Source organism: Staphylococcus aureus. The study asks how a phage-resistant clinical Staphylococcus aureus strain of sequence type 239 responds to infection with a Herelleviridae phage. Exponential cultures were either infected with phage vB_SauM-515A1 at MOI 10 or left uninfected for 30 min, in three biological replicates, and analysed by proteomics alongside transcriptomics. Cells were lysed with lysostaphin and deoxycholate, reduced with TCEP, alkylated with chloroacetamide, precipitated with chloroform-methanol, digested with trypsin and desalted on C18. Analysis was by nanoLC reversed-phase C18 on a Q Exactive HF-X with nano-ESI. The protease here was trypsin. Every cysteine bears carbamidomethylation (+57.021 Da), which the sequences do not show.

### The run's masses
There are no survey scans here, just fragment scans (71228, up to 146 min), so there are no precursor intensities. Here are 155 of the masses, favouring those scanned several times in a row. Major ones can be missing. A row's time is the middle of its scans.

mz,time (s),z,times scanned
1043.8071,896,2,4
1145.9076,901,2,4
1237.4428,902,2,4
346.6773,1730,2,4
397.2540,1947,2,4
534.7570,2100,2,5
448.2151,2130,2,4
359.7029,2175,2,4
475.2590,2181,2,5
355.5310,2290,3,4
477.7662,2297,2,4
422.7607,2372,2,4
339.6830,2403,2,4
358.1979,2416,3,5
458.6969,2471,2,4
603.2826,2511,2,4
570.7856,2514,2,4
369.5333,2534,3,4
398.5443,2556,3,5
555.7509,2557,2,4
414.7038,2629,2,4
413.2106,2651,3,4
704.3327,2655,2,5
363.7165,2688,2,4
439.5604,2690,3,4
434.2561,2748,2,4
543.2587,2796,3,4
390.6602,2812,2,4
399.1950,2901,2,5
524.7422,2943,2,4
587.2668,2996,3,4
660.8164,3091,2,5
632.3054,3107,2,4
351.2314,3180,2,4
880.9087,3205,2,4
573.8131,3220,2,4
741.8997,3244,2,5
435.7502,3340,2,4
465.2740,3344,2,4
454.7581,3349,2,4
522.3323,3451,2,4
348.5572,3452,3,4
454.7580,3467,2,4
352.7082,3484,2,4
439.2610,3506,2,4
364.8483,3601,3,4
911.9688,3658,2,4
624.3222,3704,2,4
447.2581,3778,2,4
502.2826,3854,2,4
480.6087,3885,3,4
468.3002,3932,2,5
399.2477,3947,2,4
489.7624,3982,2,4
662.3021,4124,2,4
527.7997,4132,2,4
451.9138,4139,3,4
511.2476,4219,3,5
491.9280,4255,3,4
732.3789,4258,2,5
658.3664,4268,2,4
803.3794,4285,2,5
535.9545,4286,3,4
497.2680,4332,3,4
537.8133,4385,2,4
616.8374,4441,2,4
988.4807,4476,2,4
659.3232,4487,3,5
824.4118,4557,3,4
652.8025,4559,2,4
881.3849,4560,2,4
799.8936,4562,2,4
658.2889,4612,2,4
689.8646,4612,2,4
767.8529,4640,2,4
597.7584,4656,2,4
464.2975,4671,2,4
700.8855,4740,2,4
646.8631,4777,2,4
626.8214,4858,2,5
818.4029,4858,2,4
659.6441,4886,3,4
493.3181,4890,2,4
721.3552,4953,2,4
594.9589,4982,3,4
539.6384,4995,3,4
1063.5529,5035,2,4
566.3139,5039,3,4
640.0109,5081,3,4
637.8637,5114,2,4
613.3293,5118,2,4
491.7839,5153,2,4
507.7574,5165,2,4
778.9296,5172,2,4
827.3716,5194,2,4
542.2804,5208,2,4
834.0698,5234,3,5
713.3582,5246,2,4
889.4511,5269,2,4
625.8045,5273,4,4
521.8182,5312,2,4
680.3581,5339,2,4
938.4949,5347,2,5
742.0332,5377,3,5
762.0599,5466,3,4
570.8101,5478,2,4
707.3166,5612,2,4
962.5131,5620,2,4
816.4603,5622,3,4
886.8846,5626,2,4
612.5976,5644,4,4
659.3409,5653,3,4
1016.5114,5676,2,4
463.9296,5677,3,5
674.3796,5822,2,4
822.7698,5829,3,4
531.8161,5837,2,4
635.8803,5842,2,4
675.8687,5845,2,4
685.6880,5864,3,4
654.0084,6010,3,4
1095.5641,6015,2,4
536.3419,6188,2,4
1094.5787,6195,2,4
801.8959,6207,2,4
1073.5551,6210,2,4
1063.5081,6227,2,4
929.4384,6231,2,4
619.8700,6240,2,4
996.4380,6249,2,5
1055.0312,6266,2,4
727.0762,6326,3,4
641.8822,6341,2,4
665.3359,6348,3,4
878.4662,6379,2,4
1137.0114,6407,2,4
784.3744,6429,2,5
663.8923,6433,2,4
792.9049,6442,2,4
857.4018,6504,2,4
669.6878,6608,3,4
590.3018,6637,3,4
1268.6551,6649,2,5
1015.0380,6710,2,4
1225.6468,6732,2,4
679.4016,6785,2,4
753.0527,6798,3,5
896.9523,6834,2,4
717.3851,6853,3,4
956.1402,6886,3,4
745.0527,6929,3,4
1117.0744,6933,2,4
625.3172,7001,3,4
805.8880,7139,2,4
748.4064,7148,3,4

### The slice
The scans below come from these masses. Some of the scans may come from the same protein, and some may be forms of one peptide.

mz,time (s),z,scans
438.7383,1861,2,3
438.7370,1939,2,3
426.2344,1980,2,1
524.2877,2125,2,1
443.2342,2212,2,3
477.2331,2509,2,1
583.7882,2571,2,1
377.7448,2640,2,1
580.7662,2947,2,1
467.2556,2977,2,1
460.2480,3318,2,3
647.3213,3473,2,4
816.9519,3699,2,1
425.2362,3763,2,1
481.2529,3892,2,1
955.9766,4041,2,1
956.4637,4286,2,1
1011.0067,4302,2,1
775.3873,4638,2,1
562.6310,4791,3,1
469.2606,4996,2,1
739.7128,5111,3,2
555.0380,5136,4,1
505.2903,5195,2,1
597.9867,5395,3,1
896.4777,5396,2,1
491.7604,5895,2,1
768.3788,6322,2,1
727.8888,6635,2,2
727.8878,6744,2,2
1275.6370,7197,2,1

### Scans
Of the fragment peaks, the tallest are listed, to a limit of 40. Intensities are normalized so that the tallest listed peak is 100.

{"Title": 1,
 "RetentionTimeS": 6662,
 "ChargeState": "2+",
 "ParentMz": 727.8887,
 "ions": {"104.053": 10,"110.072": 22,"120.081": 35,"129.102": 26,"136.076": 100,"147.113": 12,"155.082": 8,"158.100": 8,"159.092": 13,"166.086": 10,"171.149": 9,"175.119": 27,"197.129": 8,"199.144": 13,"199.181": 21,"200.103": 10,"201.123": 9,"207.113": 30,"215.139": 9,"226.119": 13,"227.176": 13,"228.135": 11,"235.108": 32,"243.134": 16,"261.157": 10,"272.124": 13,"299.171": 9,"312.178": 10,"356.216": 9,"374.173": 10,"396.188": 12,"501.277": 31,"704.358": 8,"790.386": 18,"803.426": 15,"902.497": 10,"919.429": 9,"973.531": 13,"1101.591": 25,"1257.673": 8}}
Assignment: YAATWFVELLNK [good]
Labelled peaks: 120.081 [immonium F]; 129.102 [y1-H2O]; 136.076 [immonium Y]; 147.113 [y1]; 159.092 [immonium W]; 207.113 [a2]; 235.108 [b2]; 261.157 [y2]; 356.216 [int(ELL)]

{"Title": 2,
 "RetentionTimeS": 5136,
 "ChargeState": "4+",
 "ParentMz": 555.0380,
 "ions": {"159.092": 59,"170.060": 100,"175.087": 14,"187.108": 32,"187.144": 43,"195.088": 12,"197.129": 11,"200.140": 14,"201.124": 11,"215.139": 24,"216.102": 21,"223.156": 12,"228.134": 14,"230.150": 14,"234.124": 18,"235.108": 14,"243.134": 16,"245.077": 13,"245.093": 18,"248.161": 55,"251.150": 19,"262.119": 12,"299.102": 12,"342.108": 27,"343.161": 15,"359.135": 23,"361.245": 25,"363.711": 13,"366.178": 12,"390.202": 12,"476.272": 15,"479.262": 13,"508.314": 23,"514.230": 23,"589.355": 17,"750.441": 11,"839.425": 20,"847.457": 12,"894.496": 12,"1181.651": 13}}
Assignment: WEDVQIQHGIGDLHIDLTK [good]
Labelled peaks: 159.092 [immonium W]; 228.134 [int(GIG)]; 230.150 [y2-H2O]; 248.161 [y2]; 343.161 [int(DVQ)]; 361.245 [y3]; 363.711 [y6++]; 366.178 [int(DLH)]; 476.272 [y4]; 479.262 [int(DLHI)]; 589.355 [y5]; 1181.651 [y11]

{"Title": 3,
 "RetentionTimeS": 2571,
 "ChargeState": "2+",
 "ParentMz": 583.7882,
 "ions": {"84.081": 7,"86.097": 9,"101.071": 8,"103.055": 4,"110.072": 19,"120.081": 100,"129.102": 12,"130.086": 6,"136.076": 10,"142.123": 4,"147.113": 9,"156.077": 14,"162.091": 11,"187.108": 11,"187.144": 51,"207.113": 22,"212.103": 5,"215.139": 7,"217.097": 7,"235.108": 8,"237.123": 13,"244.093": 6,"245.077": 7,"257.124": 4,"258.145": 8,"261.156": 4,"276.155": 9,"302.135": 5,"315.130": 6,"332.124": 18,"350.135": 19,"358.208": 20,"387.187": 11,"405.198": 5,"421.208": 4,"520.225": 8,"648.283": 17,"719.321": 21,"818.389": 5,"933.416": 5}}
Assignment: TINDYTTPNK [good]
Labelled peaks: 84.081 [immonium K-NH3]; 86.097 [immonium L/I]; 129.102 [y1-H2O]; 130.086 [y1-NH3]; 136.076 [immonium Y]; 147.113 [y1]; 187.144 [a2]; 215.139 [b2]; 261.156 [y2]; 358.208 [y3]
Probable co-eluting peptide: FSDVAGADEEK, charge 2, m/z 584.26; its peaks: 235.108 [b2]; 276.155 [y2]; 350.135 [b3]; 405.198 [y3]; 520.225 [y4]; 648.283 [y6]; 719.321 [y7]; 818.389 [y8]; 933.416 [y9]

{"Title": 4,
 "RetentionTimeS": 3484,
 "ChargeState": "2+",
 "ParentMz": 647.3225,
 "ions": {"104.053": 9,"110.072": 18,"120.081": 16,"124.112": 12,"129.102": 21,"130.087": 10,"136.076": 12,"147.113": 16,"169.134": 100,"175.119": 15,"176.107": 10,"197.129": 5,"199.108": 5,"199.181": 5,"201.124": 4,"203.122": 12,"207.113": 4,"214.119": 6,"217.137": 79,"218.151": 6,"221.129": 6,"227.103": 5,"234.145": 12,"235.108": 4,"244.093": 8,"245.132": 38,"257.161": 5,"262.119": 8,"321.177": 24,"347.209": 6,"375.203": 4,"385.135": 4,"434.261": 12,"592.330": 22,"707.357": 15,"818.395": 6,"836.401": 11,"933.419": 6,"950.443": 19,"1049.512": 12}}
Assignment: LMVNEDGTLSSK [firm]
Labelled peaks: 104.053 [immonium M]; 129.102 [y1-H2O]; 130.087 [y1-NH3]; 147.113 [y1]; 201.124 [int(LS)]; 214.119 [int(VN)]; 217.137 [a2]; 234.145 [y2]; 244.093 [int(NE)]; 245.132 [b2]; 321.177 [y3]; 434.261 [y4]; 592.330 [y6]; 707.357 [y7]; 818.395 [y8-H2O]; 836.401 [y8]; 933.419 [y9-NH3]; 950.443 [y9]; 1049.512 [y10]

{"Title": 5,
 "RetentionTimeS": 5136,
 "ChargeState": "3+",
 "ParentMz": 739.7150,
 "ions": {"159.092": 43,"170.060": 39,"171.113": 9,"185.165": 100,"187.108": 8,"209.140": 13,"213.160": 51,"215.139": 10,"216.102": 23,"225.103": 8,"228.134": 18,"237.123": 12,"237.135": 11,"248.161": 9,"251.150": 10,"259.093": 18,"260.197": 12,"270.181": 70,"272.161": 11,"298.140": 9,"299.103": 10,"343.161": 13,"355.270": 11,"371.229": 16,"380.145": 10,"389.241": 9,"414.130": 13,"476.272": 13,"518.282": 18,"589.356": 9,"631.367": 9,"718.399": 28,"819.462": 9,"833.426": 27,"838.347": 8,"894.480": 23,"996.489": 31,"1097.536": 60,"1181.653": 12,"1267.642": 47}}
Same neutral mass as scan 2, in a different charge state and at about the same time. The peaks in common include that scan's y2, y4, y5 and y11.
Assignment: WEDVQIQHGIGDLHIDLTK [tentative]
Labelled peaks: 159.092 [immonium W]; 248.161 [y2]; 476.272 [y4]; 589.356 [y5]; 1181.653 [y11]

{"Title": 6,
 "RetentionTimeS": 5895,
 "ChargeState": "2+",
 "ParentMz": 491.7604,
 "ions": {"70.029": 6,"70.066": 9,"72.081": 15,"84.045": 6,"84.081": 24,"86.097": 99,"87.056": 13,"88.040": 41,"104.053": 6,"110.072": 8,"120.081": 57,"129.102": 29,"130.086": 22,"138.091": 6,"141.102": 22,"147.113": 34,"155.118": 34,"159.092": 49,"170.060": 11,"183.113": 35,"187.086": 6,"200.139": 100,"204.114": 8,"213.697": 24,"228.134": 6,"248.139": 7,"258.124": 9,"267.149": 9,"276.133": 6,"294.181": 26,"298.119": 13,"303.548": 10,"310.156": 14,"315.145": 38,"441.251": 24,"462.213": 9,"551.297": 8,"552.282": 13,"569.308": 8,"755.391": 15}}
Assignment: NLWQFFK [good]
Labelled peaks: 84.045 [immonium Q-NH3]; 84.081 [immonium K-NH3]; 86.097 [immonium L/I]; 87.056 [a1]; 120.081 [immonium F]; 129.102 [y1-H2O]; 130.086 [y1-NH3]; 147.113 [y1]; 159.092 [immonium W]; 200.139 [a2]; 228.134 [b2]; 248.139 [int(QF-CO)]; 276.133 [int(QF)]; 294.181 [y2]; 315.145 [int(WQ)]; 441.251 [y3]; 462.213 [int(WQF)]; 551.297 [y4-H2O]; 552.282 [y4-NH3]; 569.308 [y4]; 755.391 [y5]

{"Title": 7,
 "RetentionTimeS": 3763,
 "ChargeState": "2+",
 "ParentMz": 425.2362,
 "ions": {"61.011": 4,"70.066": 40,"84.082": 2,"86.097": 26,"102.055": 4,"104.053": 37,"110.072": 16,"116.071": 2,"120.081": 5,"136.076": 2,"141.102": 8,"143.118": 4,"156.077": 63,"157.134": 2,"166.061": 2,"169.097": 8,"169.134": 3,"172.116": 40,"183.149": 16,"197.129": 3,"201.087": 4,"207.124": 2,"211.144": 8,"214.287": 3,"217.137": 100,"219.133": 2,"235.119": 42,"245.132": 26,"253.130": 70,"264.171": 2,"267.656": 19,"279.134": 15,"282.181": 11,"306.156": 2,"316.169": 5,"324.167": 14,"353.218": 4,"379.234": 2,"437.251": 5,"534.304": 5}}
Assignment: MLAPIAPH [firm]
Labelled peaks: 70.066 [immonium P]; 86.097 [immonium L/I]; 104.053 [immonium M]; 110.072 [immonium H]; 141.102 [int(AP-CO)]; 156.077 [y1]; 169.097 [int(AP)]; 183.149 [int(PI-CO)]; 211.144 [int(PI)]; 217.137 [a2]; 235.119 [y2-H2O]; 245.132 [b2]; 253.130 [y2]; 267.656 [y5++]; 282.181 [int(LAP)]; 306.156 [y3-H2O]; 316.169 [b3]; 324.167 [y3]; 353.218 [int(APIA)]; 379.234 [int(PIAP)]; 437.251 [y4]; 534.304 [y5]

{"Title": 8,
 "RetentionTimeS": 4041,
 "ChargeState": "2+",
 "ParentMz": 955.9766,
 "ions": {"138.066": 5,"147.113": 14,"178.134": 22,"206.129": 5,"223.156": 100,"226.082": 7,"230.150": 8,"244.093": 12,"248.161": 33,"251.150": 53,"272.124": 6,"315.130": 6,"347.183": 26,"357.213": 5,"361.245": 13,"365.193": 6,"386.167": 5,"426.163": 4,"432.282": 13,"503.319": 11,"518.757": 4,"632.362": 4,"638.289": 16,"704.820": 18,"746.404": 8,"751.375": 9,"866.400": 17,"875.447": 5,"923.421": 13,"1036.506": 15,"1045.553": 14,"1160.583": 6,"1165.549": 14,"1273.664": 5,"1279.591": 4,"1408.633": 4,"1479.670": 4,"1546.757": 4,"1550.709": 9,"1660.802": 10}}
Assignment: HINSGELDGLENEAAITK [firm]
Labelled peaks: 147.113 [y1]; 223.156 [a2]; 226.082 [int(EN-H2O)]; 230.150 [y2-H2O]; 244.093 [int(EN)]; 248.161 [y2]; 251.150 [b2]; 272.124 [int(EAA)]; 315.130 [int(NEA)]; 347.183 [b3-H2O]; 357.213 [int(AAIT)]; 361.245 [y3]; 365.193 [b3]; 386.167 [int(NEAA)]; 432.282 [y4]; 503.319 [y5]; 518.757 [b10++]; 632.362 [y6]; 638.289 [b6]; 704.820 [b13++]; 746.404 [y7]; 751.375 [b7]; 866.400 [b8]; 875.447 [y8]; 923.421 [b9]; 1036.506 [b10]; 1045.553 [y10]; 1160.583 [y11]; 1165.549 [b11]; 1273.664 [y12]; 1279.591 [b12]; 1408.633 [b13]; 1479.670 [b14]; 1546.757 [y15]; 1550.709 [b15]; 1660.802 [y16]

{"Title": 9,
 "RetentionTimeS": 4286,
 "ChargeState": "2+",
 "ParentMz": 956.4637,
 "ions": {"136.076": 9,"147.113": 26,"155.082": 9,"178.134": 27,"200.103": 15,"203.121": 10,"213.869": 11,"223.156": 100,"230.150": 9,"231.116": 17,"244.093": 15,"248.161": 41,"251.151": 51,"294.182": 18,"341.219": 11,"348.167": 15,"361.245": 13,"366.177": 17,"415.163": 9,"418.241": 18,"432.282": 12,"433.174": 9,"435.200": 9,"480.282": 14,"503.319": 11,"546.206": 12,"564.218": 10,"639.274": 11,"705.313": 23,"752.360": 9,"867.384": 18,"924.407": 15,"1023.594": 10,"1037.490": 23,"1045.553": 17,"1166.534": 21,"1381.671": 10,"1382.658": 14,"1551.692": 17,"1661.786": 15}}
Compared with scan 8, the neutral mass is about 0.97 Da heavier. Shared peaks include that scan's b2, y1, y2, y3, y4, y5 and y10. Shifted by that mass: that scan's b3 to 366.177, b6 to 639.274, b7 to 752.360, b8 to 867.384, b9 to 924.407.
Assignment: HIN(+0.98)SGELDGLENEAAITK [firm]
Labelled peaks: 147.113 [y1]; 223.156 [a2]; 230.150 [y2-H2O]; 244.093 [int(EN)]; 248.161 [y2]; 251.151 [b2]; 348.167 [b3-H2O]; 361.245 [y3]; 366.177 [b3]; 432.282 [y4]; 435.200 [b4-H2O]; 503.319 [y5]; 639.274 [b6]; 705.313 [b13++]; 752.360 [b7]; 867.384 [b8]; 924.407 [b9]; 1037.490 [b10]; 1045.553 [y10]; 1166.534 [b11]; 1551.692 [b15]; 1661.786 [y16]

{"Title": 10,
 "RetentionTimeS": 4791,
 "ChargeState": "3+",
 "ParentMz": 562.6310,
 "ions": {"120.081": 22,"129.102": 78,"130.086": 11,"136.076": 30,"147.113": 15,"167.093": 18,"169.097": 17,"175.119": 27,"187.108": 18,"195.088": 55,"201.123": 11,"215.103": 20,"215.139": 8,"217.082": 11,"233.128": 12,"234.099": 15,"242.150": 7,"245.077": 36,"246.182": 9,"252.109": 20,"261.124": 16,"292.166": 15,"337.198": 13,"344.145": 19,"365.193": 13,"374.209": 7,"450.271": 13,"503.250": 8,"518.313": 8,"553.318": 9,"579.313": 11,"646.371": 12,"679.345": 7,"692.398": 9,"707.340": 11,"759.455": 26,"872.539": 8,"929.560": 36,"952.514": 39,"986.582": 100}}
Assignment: VDEVYKPYIEGFVK [firm]
Labelled peaks: 120.081 [immonium F]; 129.102 [y1-H2O]; 130.086 [y1-NH3]; 136.076 [immonium Y]; 147.113 [y1]; 187.108 [a2]; 215.103 [b2]; 246.182 [y2]; 344.145 [b3]; 374.209 [int(PYI)]; 450.271 [y4]; 503.250 [int(PYIE)]; 579.313 [y5]; 692.398 [y6]; 707.340 [int(PYIEGF)]; 952.514 [y8]
Probable co-eluting peptide: HGGILQMVLR, charge 2, m/z 562.32; its peaks: 175.119 [y1]; 195.088 [b2]; 252.109 [b3]; 365.193 [b4]; 518.313 [y4]; 646.371 [y5]; 759.455 [y6]; 872.539 [y7]; 929.560 [y8]; 986.582 [y9]

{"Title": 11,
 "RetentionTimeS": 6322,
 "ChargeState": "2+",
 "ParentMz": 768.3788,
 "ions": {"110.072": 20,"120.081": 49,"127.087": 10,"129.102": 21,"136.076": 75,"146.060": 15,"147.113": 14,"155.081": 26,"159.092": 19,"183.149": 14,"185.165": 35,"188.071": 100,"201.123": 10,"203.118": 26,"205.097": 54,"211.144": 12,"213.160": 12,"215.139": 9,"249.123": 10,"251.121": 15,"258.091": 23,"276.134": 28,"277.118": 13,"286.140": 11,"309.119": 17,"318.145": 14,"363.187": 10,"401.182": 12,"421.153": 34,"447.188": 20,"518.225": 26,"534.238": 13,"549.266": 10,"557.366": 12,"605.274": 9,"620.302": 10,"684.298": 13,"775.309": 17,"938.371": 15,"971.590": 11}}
Assignment: FMGPLDAAIAWSEK [fair]
Labelled peaks: 120.081 [immonium F]; 129.102 [y1-H2O]; 147.113 [y1]; 159.092 [immonium W]; 251.121 [a2]; 363.187 [y3]; 549.266 [y4]; 620.302 [y5]

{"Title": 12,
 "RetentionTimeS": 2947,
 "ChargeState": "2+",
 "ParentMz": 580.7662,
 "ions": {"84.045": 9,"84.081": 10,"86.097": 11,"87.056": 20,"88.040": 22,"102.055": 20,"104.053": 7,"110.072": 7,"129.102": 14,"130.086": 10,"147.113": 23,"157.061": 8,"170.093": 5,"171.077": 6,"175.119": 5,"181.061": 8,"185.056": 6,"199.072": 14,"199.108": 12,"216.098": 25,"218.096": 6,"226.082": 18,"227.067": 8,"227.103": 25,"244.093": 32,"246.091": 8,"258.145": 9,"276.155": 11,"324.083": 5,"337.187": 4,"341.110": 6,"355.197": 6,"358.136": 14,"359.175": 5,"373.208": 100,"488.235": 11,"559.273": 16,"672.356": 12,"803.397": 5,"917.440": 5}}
Assignment: NENMLADPEK [firm]
Labelled peaks: 84.045 [immonium E-H2O]; 84.081 [immonium K-NH3]; 86.097 [immonium L/I]; 87.056 [a1]; 88.040 [immonium D]; 102.055 [immonium E]; 104.053 [immonium M]; 129.102 [y1-H2O]; 130.086 [y1-NH3]; 147.113 [y1]; 199.108 [int(PE-CO)]; 216.098 [a2]; 218.096 [int(NM-CO)]; 226.082 [b2-H2O]; 227.067 [b2-NH3]; 227.103 [int(PE)]; 244.093 [b2]; 246.091 [int(NM)]; 258.145 [y2-H2O]; 276.155 [y2]; 341.110 [b3-NH3]; 355.197 [y3-H2O]; 358.136 [b3]; 359.175 [int(NML)]; 373.208 [y3]; 488.235 [y4]; 559.273 [y5]; 672.356 [y6]; 803.397 [y7]; 917.440 [y8]

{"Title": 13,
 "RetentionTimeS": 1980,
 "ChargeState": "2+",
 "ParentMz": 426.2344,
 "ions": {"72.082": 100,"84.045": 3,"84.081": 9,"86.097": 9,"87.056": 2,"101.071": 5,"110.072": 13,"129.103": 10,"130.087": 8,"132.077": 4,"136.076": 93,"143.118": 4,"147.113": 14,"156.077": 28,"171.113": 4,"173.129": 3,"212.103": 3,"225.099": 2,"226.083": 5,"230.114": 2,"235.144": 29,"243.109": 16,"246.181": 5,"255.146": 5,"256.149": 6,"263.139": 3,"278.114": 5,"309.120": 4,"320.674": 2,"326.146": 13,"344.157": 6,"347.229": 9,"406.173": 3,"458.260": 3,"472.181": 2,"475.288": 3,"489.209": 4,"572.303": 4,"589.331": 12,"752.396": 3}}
Assignment: VYNQTVK [firm]
Labelled peaks: 72.082 [immonium V]; 84.045 [immonium Q-NH3]; 84.081 [immonium K-NH3]; 87.056 [immonium N]; 101.071 [immonium Q]; 129.103 [y1-H2O]; 130.087 [y1-NH3]; 136.076 [immonium Y]; 147.113 [y1]; 212.103 [int(QT-H2O)]; 230.114 [int(QT)]; 235.144 [a2]; 243.109 [int(NQ)]; 246.181 [y2]; 263.139 [b2]; 278.114 [int(YN)]; 326.146 [int(NQT-H2O)]; 344.157 [int(NQT)]; 347.229 [y3]; 406.173 [int(YNQ)]; 458.260 [y4-NH3]; 475.288 [y4]; 572.303 [y5-NH3]; 589.331 [y5]; 752.396 [y6]

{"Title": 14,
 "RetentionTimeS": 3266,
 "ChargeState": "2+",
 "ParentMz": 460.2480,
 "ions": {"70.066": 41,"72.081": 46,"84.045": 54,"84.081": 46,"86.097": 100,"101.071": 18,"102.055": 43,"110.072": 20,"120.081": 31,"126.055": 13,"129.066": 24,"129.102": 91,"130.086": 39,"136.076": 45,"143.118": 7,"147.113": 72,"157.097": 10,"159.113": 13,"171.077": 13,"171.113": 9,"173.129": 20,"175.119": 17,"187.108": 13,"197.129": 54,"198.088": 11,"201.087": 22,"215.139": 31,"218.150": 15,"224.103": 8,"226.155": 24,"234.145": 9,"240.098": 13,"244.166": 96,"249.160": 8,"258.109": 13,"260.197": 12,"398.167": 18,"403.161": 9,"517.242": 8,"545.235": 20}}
Assignment: QSAEFLPK [tentative]
Labelled peaks: 70.066 [immonium P]; 84.045 [immonium E-H2O]; 84.081 [immonium K-NH3]; 86.097 [immonium L/I]; 101.071 [a1]; 102.055 [immonium E]; 120.081 [immonium F]; 129.102 [y1-H2O]; 130.086 [y1-NH3]; 147.113 [y1]; 198.088 [b2-H2O]; 226.155 [y2-H2O]; 244.166 [y2]; 398.167 [b4-H2O]; 545.235 [b5-H2O]

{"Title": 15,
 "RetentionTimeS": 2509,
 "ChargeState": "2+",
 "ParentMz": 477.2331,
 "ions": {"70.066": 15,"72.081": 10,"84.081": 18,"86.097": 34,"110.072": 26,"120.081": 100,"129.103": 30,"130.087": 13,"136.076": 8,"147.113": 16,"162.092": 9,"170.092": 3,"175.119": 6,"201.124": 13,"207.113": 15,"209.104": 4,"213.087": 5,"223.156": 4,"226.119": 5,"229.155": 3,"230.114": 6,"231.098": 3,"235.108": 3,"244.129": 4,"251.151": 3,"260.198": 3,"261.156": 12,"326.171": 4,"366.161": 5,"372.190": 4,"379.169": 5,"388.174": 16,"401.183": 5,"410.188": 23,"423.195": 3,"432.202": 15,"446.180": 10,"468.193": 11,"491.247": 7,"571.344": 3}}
Assignment: FSDITENK [firm]
Labelled peaks: 84.081 [immonium K-NH3]; 86.097 [immonium L/I]; 120.081 [immonium F]; 129.103 [y1-H2O]; 130.087 [y1-NH3]; 147.113 [y1]; 207.113 [a2]; 213.087 [int(TE-H2O)]; 231.098 [int(TE)]; 235.108 [b2]; 244.129 [y2-NH3]; 261.156 [y2]; 372.190 [y3-H2O]; 491.247 [y4]

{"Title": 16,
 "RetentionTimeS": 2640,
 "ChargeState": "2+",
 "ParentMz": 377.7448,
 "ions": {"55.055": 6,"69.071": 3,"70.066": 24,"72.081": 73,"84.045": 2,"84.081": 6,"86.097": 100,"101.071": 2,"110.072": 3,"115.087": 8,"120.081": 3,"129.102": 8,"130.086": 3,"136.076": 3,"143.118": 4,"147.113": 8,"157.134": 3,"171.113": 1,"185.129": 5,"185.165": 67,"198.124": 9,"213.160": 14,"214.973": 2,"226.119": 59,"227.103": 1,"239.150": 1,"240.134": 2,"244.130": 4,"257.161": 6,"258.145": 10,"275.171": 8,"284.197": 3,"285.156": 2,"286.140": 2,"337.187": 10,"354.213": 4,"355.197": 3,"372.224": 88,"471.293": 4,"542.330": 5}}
Assignment: VIAVPQK [firm]
Labelled peaks: 70.066 [immonium P]; 72.081 [immonium V]; 84.045 [immonium Q-NH3]; 84.081 [immonium K-NH3]; 86.097 [immonium L/I]; 101.071 [immonium Q]; 129.102 [y1-H2O]; 130.086 [y1-NH3]; 143.118 [int(AV-CO)]; 147.113 [y1]; 157.134 [int(IA-CO)]; 171.113 [int(AV)]; 185.129 [int(IA)]; 185.165 [a2]; 198.124 [int(PQ-CO)]; 213.160 [b2]; 226.119 [int(PQ)]; 257.161 [y2-H2O]; 258.145 [y2-NH3]; 275.171 [y2]; 284.197 [b3]; 354.213 [y3-H2O]; 355.197 [y3-NH3]; 372.224 [y3]; 471.293 [y4]; 542.330 [y5]

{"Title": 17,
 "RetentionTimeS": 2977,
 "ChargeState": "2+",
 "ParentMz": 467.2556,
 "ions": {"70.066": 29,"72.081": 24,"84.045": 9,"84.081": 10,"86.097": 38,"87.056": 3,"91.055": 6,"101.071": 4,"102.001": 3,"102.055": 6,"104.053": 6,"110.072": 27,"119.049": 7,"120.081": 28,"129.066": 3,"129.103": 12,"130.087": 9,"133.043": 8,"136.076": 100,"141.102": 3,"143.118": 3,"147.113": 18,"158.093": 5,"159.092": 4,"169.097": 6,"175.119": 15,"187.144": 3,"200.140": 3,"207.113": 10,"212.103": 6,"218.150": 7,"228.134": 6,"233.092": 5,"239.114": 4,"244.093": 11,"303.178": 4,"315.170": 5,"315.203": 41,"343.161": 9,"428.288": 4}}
Assignment: YN(+0.98)GAVIPAK [good]
Labelled peaks: 70.066 [immonium P]; 72.081 [immonium V]; 84.081 [immonium K-NH3]; 86.097 [immonium L/I]; 101.071 [int(GA-CO)]; 129.066 [int(GA)]; 129.103 [y1-H2O]; 130.087 [y1-NH3]; 136.076 [immonium Y]; 141.102 [int(PA-CO)]; 147.113 [y1]; 169.097 [int(PA)]; 200.140 [y2-H2O]; 218.150 [y2]; 228.134 [int(GAV)]; 244.093 [int(N(+0.98)GA)]; 315.203 [y3]; 343.161 [int(N(+0.98)GAV)]; 428.288 [y4]

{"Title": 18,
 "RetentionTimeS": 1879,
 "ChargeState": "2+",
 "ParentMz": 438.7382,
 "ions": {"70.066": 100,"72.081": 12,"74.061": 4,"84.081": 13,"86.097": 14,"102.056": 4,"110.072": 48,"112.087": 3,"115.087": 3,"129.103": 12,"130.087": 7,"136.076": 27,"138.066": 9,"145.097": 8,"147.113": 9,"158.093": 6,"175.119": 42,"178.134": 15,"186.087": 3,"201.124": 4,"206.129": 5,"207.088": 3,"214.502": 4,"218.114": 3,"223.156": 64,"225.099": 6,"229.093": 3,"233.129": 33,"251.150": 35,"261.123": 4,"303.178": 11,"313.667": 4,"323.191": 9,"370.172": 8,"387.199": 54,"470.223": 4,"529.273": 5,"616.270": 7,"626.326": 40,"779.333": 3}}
Assignment: HLPPEQR [firm]
Labelled peaks: 70.066 [immonium P]; 86.097 [immonium L/I]; 102.056 [immonium E]; 110.072 [immonium H]; 112.087 [immonium R-NH3]; 158.093 [y1-NH3]; 175.119 [y1]; 223.156 [a2]; 251.150 [b2]; 303.178 [y2]; 313.667 [y5++]; 529.273 [y4]; 626.326 [y5]

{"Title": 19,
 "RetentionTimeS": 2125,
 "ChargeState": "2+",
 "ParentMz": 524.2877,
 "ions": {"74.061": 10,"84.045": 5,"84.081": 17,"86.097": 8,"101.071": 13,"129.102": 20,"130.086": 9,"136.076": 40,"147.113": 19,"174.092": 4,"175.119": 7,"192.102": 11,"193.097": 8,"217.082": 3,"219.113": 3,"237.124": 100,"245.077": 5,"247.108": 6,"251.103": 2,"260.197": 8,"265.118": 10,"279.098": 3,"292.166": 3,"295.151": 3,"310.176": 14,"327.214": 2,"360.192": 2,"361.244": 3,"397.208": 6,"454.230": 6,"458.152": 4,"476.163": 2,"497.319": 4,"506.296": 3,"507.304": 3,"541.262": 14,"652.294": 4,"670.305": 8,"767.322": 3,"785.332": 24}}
Assignment: KDSIAVESAK [tentative]
Labelled peaks: 84.045 [immonium E-H2O]; 84.081 [immonium K-NH3]; 86.097 [immonium L/I]; 129.102 [y1-H2O]; 130.086 [y1-NH3]; 147.113 [y1]

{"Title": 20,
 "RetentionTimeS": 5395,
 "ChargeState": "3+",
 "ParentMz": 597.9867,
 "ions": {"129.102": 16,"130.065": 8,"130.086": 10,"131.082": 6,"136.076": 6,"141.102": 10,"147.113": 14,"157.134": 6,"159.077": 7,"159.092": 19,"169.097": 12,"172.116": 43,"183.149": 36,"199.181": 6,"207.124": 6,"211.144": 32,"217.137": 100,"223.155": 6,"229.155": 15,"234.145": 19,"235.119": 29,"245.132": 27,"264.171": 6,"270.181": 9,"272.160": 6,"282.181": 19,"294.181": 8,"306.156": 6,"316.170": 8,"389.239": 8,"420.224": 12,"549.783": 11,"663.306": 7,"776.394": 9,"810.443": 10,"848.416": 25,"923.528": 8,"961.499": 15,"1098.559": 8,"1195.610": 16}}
Against scan 7, the neutral mass is about 942.48 Da heavier. Recurring here: scan 7's b2 and b3. Shifted by that mass: scan 7's y1 to 1098.559 (y9 here), y2 to 1195.610 (y10 here).
Assignment: MLAPIAPHIGEELWSK [firm]
Labelled peaks: 129.102 [y1-H2O]; 130.086 [y1-NH3]; 141.102 [int(AP-CO)]; 147.113 [y1]; 159.092 [immonium W]; 169.097 [int(AP)]; 183.149 [int(PI-CO)]; 207.124 [int(PH-CO)]; 211.144 [int(PI)]; 217.137 [a2]; 234.145 [y2]; 235.119 [int(PH)]; 245.132 [b2]; 282.181 [int(LAP)]; 306.156 [int(APH)]; 316.170 [b3]; 420.224 [y3]; 549.783 [y9++]; 663.306 [int(PHIGEE)]; 848.416 [y7]; 961.499 [y8]; 1098.559 [y9]; 1195.610 [y10]

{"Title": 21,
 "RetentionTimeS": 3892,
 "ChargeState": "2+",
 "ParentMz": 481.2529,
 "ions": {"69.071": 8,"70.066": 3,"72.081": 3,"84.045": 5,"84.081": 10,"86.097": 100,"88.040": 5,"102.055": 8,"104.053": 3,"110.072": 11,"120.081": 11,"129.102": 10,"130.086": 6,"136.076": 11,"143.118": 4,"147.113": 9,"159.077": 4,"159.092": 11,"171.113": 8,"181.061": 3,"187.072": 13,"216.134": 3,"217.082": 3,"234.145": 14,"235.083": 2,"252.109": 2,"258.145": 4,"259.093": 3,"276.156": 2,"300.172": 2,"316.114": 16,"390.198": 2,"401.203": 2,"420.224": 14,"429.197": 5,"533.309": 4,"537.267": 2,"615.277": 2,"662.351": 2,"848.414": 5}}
Relative to scan 20, this peptide measures about 830.45 Da lighter. Recurring here: scan 20's y1, y2, y3 and y7.
Assignment: IGEELWSK [firm]
Labelled peaks: 84.045 [immonium E-H2O]; 84.081 [immonium K-NH3]; 86.097 [immonium L/I]; 102.055 [immonium E]; 129.102 [y1-H2O]; 130.086 [y1-NH3]; 143.118 [a2]; 147.113 [y1]; 159.077 [int(GE-CO)]; 159.092 [immonium W]; 171.113 [b2]; 187.072 [int(GE)]; 216.134 [y2-H2O]; 234.145 [y2]; 259.093 [int(EE)]; 300.172 [int(LW)]; 316.114 [int(GEE)]; 401.203 [a4]; 420.224 [y3]; 429.197 [b4]; 533.309 [y4]; 662.351 [y5]; 848.414 [y7]

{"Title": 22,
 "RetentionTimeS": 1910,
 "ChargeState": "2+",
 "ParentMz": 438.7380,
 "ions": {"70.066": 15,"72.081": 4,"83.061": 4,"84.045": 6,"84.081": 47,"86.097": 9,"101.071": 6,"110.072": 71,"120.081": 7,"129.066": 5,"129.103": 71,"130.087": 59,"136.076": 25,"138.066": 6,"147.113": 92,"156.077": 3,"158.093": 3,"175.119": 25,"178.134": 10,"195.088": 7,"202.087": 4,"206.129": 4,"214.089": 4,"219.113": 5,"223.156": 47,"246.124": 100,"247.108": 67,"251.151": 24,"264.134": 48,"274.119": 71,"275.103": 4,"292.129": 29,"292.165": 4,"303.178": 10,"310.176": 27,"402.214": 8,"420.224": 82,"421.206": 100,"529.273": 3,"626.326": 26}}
Same precursor as scan 18. Recurring here: that scan's b2, y1, y2, y4 and y5.
Assignment: HLPPEQR [firm]
Labelled peaks: 70.066 [immonium P]; 84.045 [immonium E-H2O]; 86.097 [immonium L/I]; 101.071 [immonium Q]; 110.072 [immonium H]; 158.093 [y1-NH3]; 175.119 [y1]; 223.156 [a2]; 251.151 [b2]; 303.178 [y2]; 529.273 [y4]; 626.326 [y5]

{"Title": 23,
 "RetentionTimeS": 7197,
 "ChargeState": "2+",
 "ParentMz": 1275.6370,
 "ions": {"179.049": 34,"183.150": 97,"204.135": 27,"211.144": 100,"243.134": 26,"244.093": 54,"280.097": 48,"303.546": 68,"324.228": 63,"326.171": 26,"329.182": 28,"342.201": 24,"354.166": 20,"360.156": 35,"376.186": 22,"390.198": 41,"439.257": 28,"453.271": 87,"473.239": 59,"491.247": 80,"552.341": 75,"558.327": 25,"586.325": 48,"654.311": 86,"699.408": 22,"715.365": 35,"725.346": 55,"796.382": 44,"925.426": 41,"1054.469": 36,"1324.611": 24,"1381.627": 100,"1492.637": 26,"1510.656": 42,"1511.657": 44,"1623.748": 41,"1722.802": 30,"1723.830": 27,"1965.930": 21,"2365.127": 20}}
Assignment: FDLPIIEVIEGGNVEEAAYTGEGK [firm]
Labelled peaks: 183.150 [int(LP-CO)]; 204.135 [y2]; 211.144 [int(LP)]; 243.134 [int(IE)]; 244.093 [int(EGG)]; 324.228 [int(LPI)]; 326.171 [int(DLP)]; 342.201 [int(IEV)]; 376.186 [b3]; 390.198 [y4]; 439.257 [int(DLPI)]; 453.271 [int(PIIE)]; 473.239 [b4]; 491.247 [y5]; 552.341 [int(PIIEV)]; 558.327 [a5]; 586.325 [b5]; 654.311 [y6]; 699.408 [b6]; 725.346 [y7]; 796.382 [y8]; 925.426 [y9]; 1054.469 [y10]; 1324.611 [y13]; 1381.627 [y14]; 1510.656 [y15]; 1511.657 [y15 M+1]; 1623.748 [y16]; 1722.802 [y17]

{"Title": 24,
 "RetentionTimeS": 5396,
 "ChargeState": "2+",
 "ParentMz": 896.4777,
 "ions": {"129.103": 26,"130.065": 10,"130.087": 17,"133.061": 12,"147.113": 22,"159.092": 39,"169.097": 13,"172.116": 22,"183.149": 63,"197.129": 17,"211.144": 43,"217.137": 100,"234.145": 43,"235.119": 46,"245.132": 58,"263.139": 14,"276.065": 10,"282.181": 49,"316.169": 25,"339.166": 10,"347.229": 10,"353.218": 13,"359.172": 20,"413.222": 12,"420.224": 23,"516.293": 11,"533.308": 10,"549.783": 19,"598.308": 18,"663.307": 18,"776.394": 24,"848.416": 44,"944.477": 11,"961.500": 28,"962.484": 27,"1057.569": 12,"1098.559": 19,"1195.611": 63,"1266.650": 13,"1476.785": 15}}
The same neutral mass as scan 20, at another charge and at about the same time. Shared peaks include that scan's y1, y2, y3, y7, y8, y9, y9++ and y10.
Assignment: MLAPIAPHIGEELWSK [firm]
Labelled peaks: 129.103 [y1-H2O]; 130.087 [y1-NH3]; 147.113 [y1]; 159.092 [immonium W]; 169.097 [int(AP)]; 183.149 [int(PI-CO)]; 211.144 [int(PI)]; 217.137 [a2]; 234.145 [y2]; 235.119 [int(PH)]; 245.132 [b2]; 282.181 [int(LAP)]; 316.169 [b3]; 353.218 [int(APIA)]; 413.222 [b4]; 420.224 [y3]; 516.293 [int(PIAPH)]; 533.308 [y4]; 549.783 [y9++]; 598.308 [y10++]; 663.307 [int(PHIGEE)]; 848.416 [y7]; 944.477 [y8-NH3]; 961.500 [y8]; 1098.559 [y9]; 1195.611 [y10]; 1266.650 [y11]; 1476.785 [y13]

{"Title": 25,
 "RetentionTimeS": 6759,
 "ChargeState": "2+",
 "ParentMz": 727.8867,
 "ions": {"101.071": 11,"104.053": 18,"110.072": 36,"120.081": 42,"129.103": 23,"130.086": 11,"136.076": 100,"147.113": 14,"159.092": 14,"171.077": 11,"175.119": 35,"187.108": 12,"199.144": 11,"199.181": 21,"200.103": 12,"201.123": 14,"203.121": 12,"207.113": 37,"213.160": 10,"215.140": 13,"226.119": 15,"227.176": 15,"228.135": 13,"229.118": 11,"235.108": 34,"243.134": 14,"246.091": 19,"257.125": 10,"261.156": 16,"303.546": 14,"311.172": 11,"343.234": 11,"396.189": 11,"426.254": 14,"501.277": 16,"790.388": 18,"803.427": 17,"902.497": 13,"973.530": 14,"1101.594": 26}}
Same precursor as scan 1, but 2 min later. The peaks in common include scan 1's b2, y1 and y2.
Assignment: YAATWFVELLNK [good]
Labelled peaks: 120.081 [immonium F]; 129.103 [y1-H2O]; 130.086 [y1-NH3]; 136.076 [immonium Y]; 147.113 [y1]; 159.092 [immonium W]; 207.113 [a2]; 235.108 [b2]; 261.156 [y2]

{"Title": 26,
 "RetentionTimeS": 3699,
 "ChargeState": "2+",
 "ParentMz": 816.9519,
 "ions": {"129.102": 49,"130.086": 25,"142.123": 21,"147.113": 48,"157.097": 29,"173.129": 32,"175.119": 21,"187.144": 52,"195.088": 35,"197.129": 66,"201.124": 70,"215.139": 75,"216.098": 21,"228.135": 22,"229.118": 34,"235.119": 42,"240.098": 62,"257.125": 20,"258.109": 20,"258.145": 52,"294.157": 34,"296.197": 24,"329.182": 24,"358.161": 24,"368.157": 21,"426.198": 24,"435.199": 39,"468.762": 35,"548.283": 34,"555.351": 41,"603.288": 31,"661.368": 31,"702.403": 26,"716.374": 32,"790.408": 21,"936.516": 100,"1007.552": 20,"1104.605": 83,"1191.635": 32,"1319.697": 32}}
Assignment: ITVGASPAPHAEILEK [firm]
Labelled peaks: 129.102 [y1-H2O]; 130.086 [y1-NH3]; 147.113 [y1]; 157.097 [int(VG)]; 173.129 [int(TV-CO)]; 187.144 [a2]; 197.129 [b2-H2O]; 201.124 [int(TV)]; 215.139 [b2]; 216.098 [int(GAS)]; 228.135 [int(VGA)]; 235.119 [int(PH)]; 258.145 [y2-H2O]; 296.197 [b3-H2O]; 329.182 [int(TVGA)]; 435.199 [int(PHAE)]; 468.762 [y8++]; 548.283 [int(PHAEI)]; 603.288 [int(PAPHAE)]; 661.368 [int(PHAEIL)]; 702.403 [y6]; 936.516 [y8]; 1007.552 [y9]; 1104.605 [y10]; 1191.635 [y11]; 1319.697 [y13]

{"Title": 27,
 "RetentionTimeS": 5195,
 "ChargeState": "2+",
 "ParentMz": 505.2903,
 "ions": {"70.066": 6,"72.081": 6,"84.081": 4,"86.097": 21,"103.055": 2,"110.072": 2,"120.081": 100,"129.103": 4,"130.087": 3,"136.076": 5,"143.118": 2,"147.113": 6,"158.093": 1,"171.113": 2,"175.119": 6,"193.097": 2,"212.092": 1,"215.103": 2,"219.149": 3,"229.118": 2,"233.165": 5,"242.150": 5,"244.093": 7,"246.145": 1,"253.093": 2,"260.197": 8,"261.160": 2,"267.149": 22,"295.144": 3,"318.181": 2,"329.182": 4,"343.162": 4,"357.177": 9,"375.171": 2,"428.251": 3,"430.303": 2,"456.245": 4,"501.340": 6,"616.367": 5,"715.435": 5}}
Assignment: FFVDAGLIK [firm]
Labelled peaks: 72.081 [immonium V]; 84.081 [immonium K-NH3]; 86.097 [immonium L/I]; 120.081 [immonium F]; 129.103 [y1-H2O]; 130.087 [y1-NH3]; 143.118 [int(GL-CO)]; 147.113 [y1]; 171.113 [int(GL)]; 215.103 [int(VD)]; 242.150 [int(AGL)]; 244.093 [int(DAG)]; 260.197 [y2]; 267.149 [a2]; 295.144 [b2]; 343.162 [int(VDAG)]; 357.177 [int(DAGL)]; 430.303 [y4]; 501.340 [y5]; 616.367 [y6]; 715.435 [y7]

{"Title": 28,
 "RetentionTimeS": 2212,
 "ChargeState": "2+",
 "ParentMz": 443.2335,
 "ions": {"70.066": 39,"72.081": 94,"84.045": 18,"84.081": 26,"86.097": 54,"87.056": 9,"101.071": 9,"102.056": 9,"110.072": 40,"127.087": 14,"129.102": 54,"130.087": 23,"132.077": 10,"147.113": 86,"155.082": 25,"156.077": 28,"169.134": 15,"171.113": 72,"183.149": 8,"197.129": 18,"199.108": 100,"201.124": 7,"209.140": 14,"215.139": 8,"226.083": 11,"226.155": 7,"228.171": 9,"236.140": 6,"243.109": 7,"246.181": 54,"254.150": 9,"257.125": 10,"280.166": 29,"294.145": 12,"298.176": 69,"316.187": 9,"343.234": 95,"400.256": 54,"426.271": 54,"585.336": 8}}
Assignment: no reliable match

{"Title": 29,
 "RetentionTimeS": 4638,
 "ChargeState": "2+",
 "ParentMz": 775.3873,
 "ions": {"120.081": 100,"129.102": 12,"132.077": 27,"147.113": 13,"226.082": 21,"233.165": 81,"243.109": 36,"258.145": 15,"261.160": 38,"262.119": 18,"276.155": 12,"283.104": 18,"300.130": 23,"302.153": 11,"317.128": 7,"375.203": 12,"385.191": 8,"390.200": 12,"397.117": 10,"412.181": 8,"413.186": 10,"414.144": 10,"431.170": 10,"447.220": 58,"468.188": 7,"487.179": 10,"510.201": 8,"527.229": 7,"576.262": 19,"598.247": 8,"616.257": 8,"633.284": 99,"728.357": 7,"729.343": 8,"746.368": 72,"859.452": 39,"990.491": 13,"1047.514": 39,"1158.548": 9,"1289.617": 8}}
Assignment: LFNQGMILGEGNEK [firm]
Labelled peaks: 120.081 [immonium F]; 129.102 [y1-H2O]; 147.113 [y1]; 233.165 [a2]; 243.109 [int(NQ)]; 258.145 [y2-H2O]; 261.160 [b2]; 262.119 [int(FN)]; 276.155 [y2]; 300.130 [int(NQG)]; 302.153 [int(GMI)]; 317.128 [int(QGM)]; 375.203 [b3]; 390.200 [y3]; 431.170 [int(NQGM)]; 447.220 [y4]; 576.262 [y5]; 616.257 [y6-NH3]; 633.284 [y6]; 728.357 [y7-H2O]; 729.343 [y7-NH3]; 746.368 [y7]; 859.452 [y8]; 990.491 [y9]; 1047.514 [y10]; 1158.548 [y11-NH3]; 1289.617 [y12]

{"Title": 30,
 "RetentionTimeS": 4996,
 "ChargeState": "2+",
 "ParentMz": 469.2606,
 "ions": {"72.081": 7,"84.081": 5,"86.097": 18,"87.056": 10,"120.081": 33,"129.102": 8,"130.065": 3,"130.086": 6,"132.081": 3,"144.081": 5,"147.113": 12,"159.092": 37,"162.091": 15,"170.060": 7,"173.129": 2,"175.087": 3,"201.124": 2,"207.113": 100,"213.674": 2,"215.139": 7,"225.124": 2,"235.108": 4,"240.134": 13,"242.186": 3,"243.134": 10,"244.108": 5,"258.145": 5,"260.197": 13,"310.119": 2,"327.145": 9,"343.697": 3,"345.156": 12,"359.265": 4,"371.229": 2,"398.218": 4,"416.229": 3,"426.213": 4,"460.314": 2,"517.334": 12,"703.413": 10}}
Assignment: SFWGTVLK [firm]
Labelled peaks: 72.081 [immonium V]; 84.081 [immonium K-NH3]; 86.097 [immonium L/I]; 120.081 [immonium F]; 129.102 [y1-H2O]; 130.086 [y1-NH3]; 147.113 [y1]; 159.092 [immonium W]; 173.129 [int(TV-CO)]; 201.124 [int(TV)]; 207.113 [a2]; 235.108 [b2]; 240.134 [int(GTV-H2O)]; 242.186 [y2-H2O]; 244.108 [int(WG)]; 258.145 [int(GTV)]; 260.197 [y2]; 327.145 [int(WGT-H2O)]; 343.697 [y6-NH3++]; 345.156 [int(WGT)]; 359.265 [y3]; 371.229 [int(GTVL)]; 460.314 [y4]; 517.334 [y5]; 703.413 [y6]

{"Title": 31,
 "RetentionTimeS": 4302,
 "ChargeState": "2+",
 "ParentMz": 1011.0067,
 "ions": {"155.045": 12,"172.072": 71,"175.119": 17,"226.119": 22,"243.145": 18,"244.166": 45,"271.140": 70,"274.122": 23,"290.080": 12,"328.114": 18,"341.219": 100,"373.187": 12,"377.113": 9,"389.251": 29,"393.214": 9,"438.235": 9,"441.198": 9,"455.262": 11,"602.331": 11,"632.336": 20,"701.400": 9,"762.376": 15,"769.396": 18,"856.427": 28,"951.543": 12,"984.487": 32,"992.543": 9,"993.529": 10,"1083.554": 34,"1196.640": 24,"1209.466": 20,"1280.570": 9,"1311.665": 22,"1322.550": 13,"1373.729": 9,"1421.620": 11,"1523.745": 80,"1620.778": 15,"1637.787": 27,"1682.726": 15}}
Assignment: GNVINPDDIVQSHGADTLR [firm]
Labelled peaks: 155.045 [b2-NH3]; 172.072 [b2]; 175.119 [y1]; 243.145 [a3]; 271.140 [b3]; 328.114 [int(PDD)]; 389.251 [y3]; 441.198 [int(PDDI)]; 632.336 [y6]; 762.376 [y14++]; 769.396 [y7]; 856.427 [y8]; 984.487 [y9]; 1083.554 [y10]; 1196.640 [y11]; 1311.665 [y12]; 1523.745 [y14]; 1637.787 [y15]
Probable co-eluting peptide: ICESCGTTYHLVFNPPK, charge 2, m/z 1011.97; its peaks: 244.166 [y2]; 274.122 [b2]; 341.219 [y3]; 455.262 [y4]; 602.331 [y5]; 701.400 [y6]; 951.543 [y8]; 1209.466 [b10]; 1322.550 [b11]; 1373.729 [y12]; 1421.620 [b12]; 1620.778 [y14]; 1682.726 [b14]

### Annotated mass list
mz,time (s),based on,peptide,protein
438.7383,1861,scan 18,HLPPEQR,yoaE
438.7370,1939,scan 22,HLPPEQR,yoaE
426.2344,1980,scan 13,VYNQTVK,leuS
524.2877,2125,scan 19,KDSIAVESAK (uncertain),"Lipoprotein (A0AA40MIQ1), if the peptide is right"
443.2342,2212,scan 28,unassigned,-
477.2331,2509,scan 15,FSDITENK,Lipoprotein (A0AA40MIQ1)
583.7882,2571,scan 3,TINDYTTPNK,Lipoprotein (A0AA40MIQ1)
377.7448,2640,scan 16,VIAVPQK,leuS
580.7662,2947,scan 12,NENMLADPEK,leuS
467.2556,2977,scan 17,YN(+0.98)GAVIPAK,Lipoprotein (A0AA40MIQ1)
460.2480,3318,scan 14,QSAEFLPK (only a guess),"Lipoprotein (A0AA40MIQ1), if the peptide is right"
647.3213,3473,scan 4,LMVNEDGTLSSK,leuS
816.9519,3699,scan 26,ITVGASPAPHAEILEK,Lipoprotein (A0AA40MIQ1)
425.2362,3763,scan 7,MLAPIAPH,leuS
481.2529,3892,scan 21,IGEELWSK,leuS
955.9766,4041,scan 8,HINSGELDGLENEAAITK,leuS
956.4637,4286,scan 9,HIN(+0.98)SGELDGLENEAAITK,leuS
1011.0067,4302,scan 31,GNVINPDDIVQSHGADTLR,leuS
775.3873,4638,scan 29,LFNQGMILGEGNEK,leuS
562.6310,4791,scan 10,VDEVYKPYIEGFVK,leuS
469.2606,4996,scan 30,SFWGTVLK,yoaE
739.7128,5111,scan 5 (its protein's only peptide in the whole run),WEDVQIQHGIGDLHIDLTK (uncertain),"Transporter (A0A6B5F7Y8), if the peptide is right (rests on one peptide)"
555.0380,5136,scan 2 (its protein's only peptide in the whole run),WEDVQIQHGIGDLHIDLTK,Transporter (A0A6B5F7Y8) (rests on one peptide)
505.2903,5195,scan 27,FFVDAGLIK,Lipoprotein (A0AA40MIQ1)
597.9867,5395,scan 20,MLAPIAPHIGEELWSK,leuS
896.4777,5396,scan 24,MLAPIAPHIGEELWSK,leuS
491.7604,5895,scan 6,NLWQFFK,yoaE
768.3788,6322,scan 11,FMGPLDAAIAWSEK (uncertain),"leuS, if the peptide is right"
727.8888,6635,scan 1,YAATWFVELLNK,yoaE
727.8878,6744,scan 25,YAATWFVELLNK,yoaE
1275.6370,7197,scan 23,FDLPIIEVIEGGNVEEAAYTGEGK,leuS

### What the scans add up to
- Scans 1, 6, 18, 22, 25 and 30: 4 peptides of Tellurite resistance protein (yoaE, A0A380DN64). These scans cover residues 39-45, 91-97, 125-132 and 186-197 of its 268 residues.
- Scans 3, 15, 17, 26 and 27: 5 peptides of Lipoprotein (QU38_11155, A0AA40MIQ1). These scans cover residues 33-48, 64-73, 147-155, 167-174 and 265-273 of its 273 residues. Scans 14 and 19 may belong here too.
- Scans 4, 7, 8, 9, 10, 12, 13, 16, 20, 21, 23, 24, 29 and 31: 12 peptides of Leucine--tRNA ligase (leuS, P67512). These scans cover residues 352-393, 508-517, 563-576, 582-600, 633-644, 656-662, 690-719 and 791-797 of its 804 residues. Scan 11 may belong here too.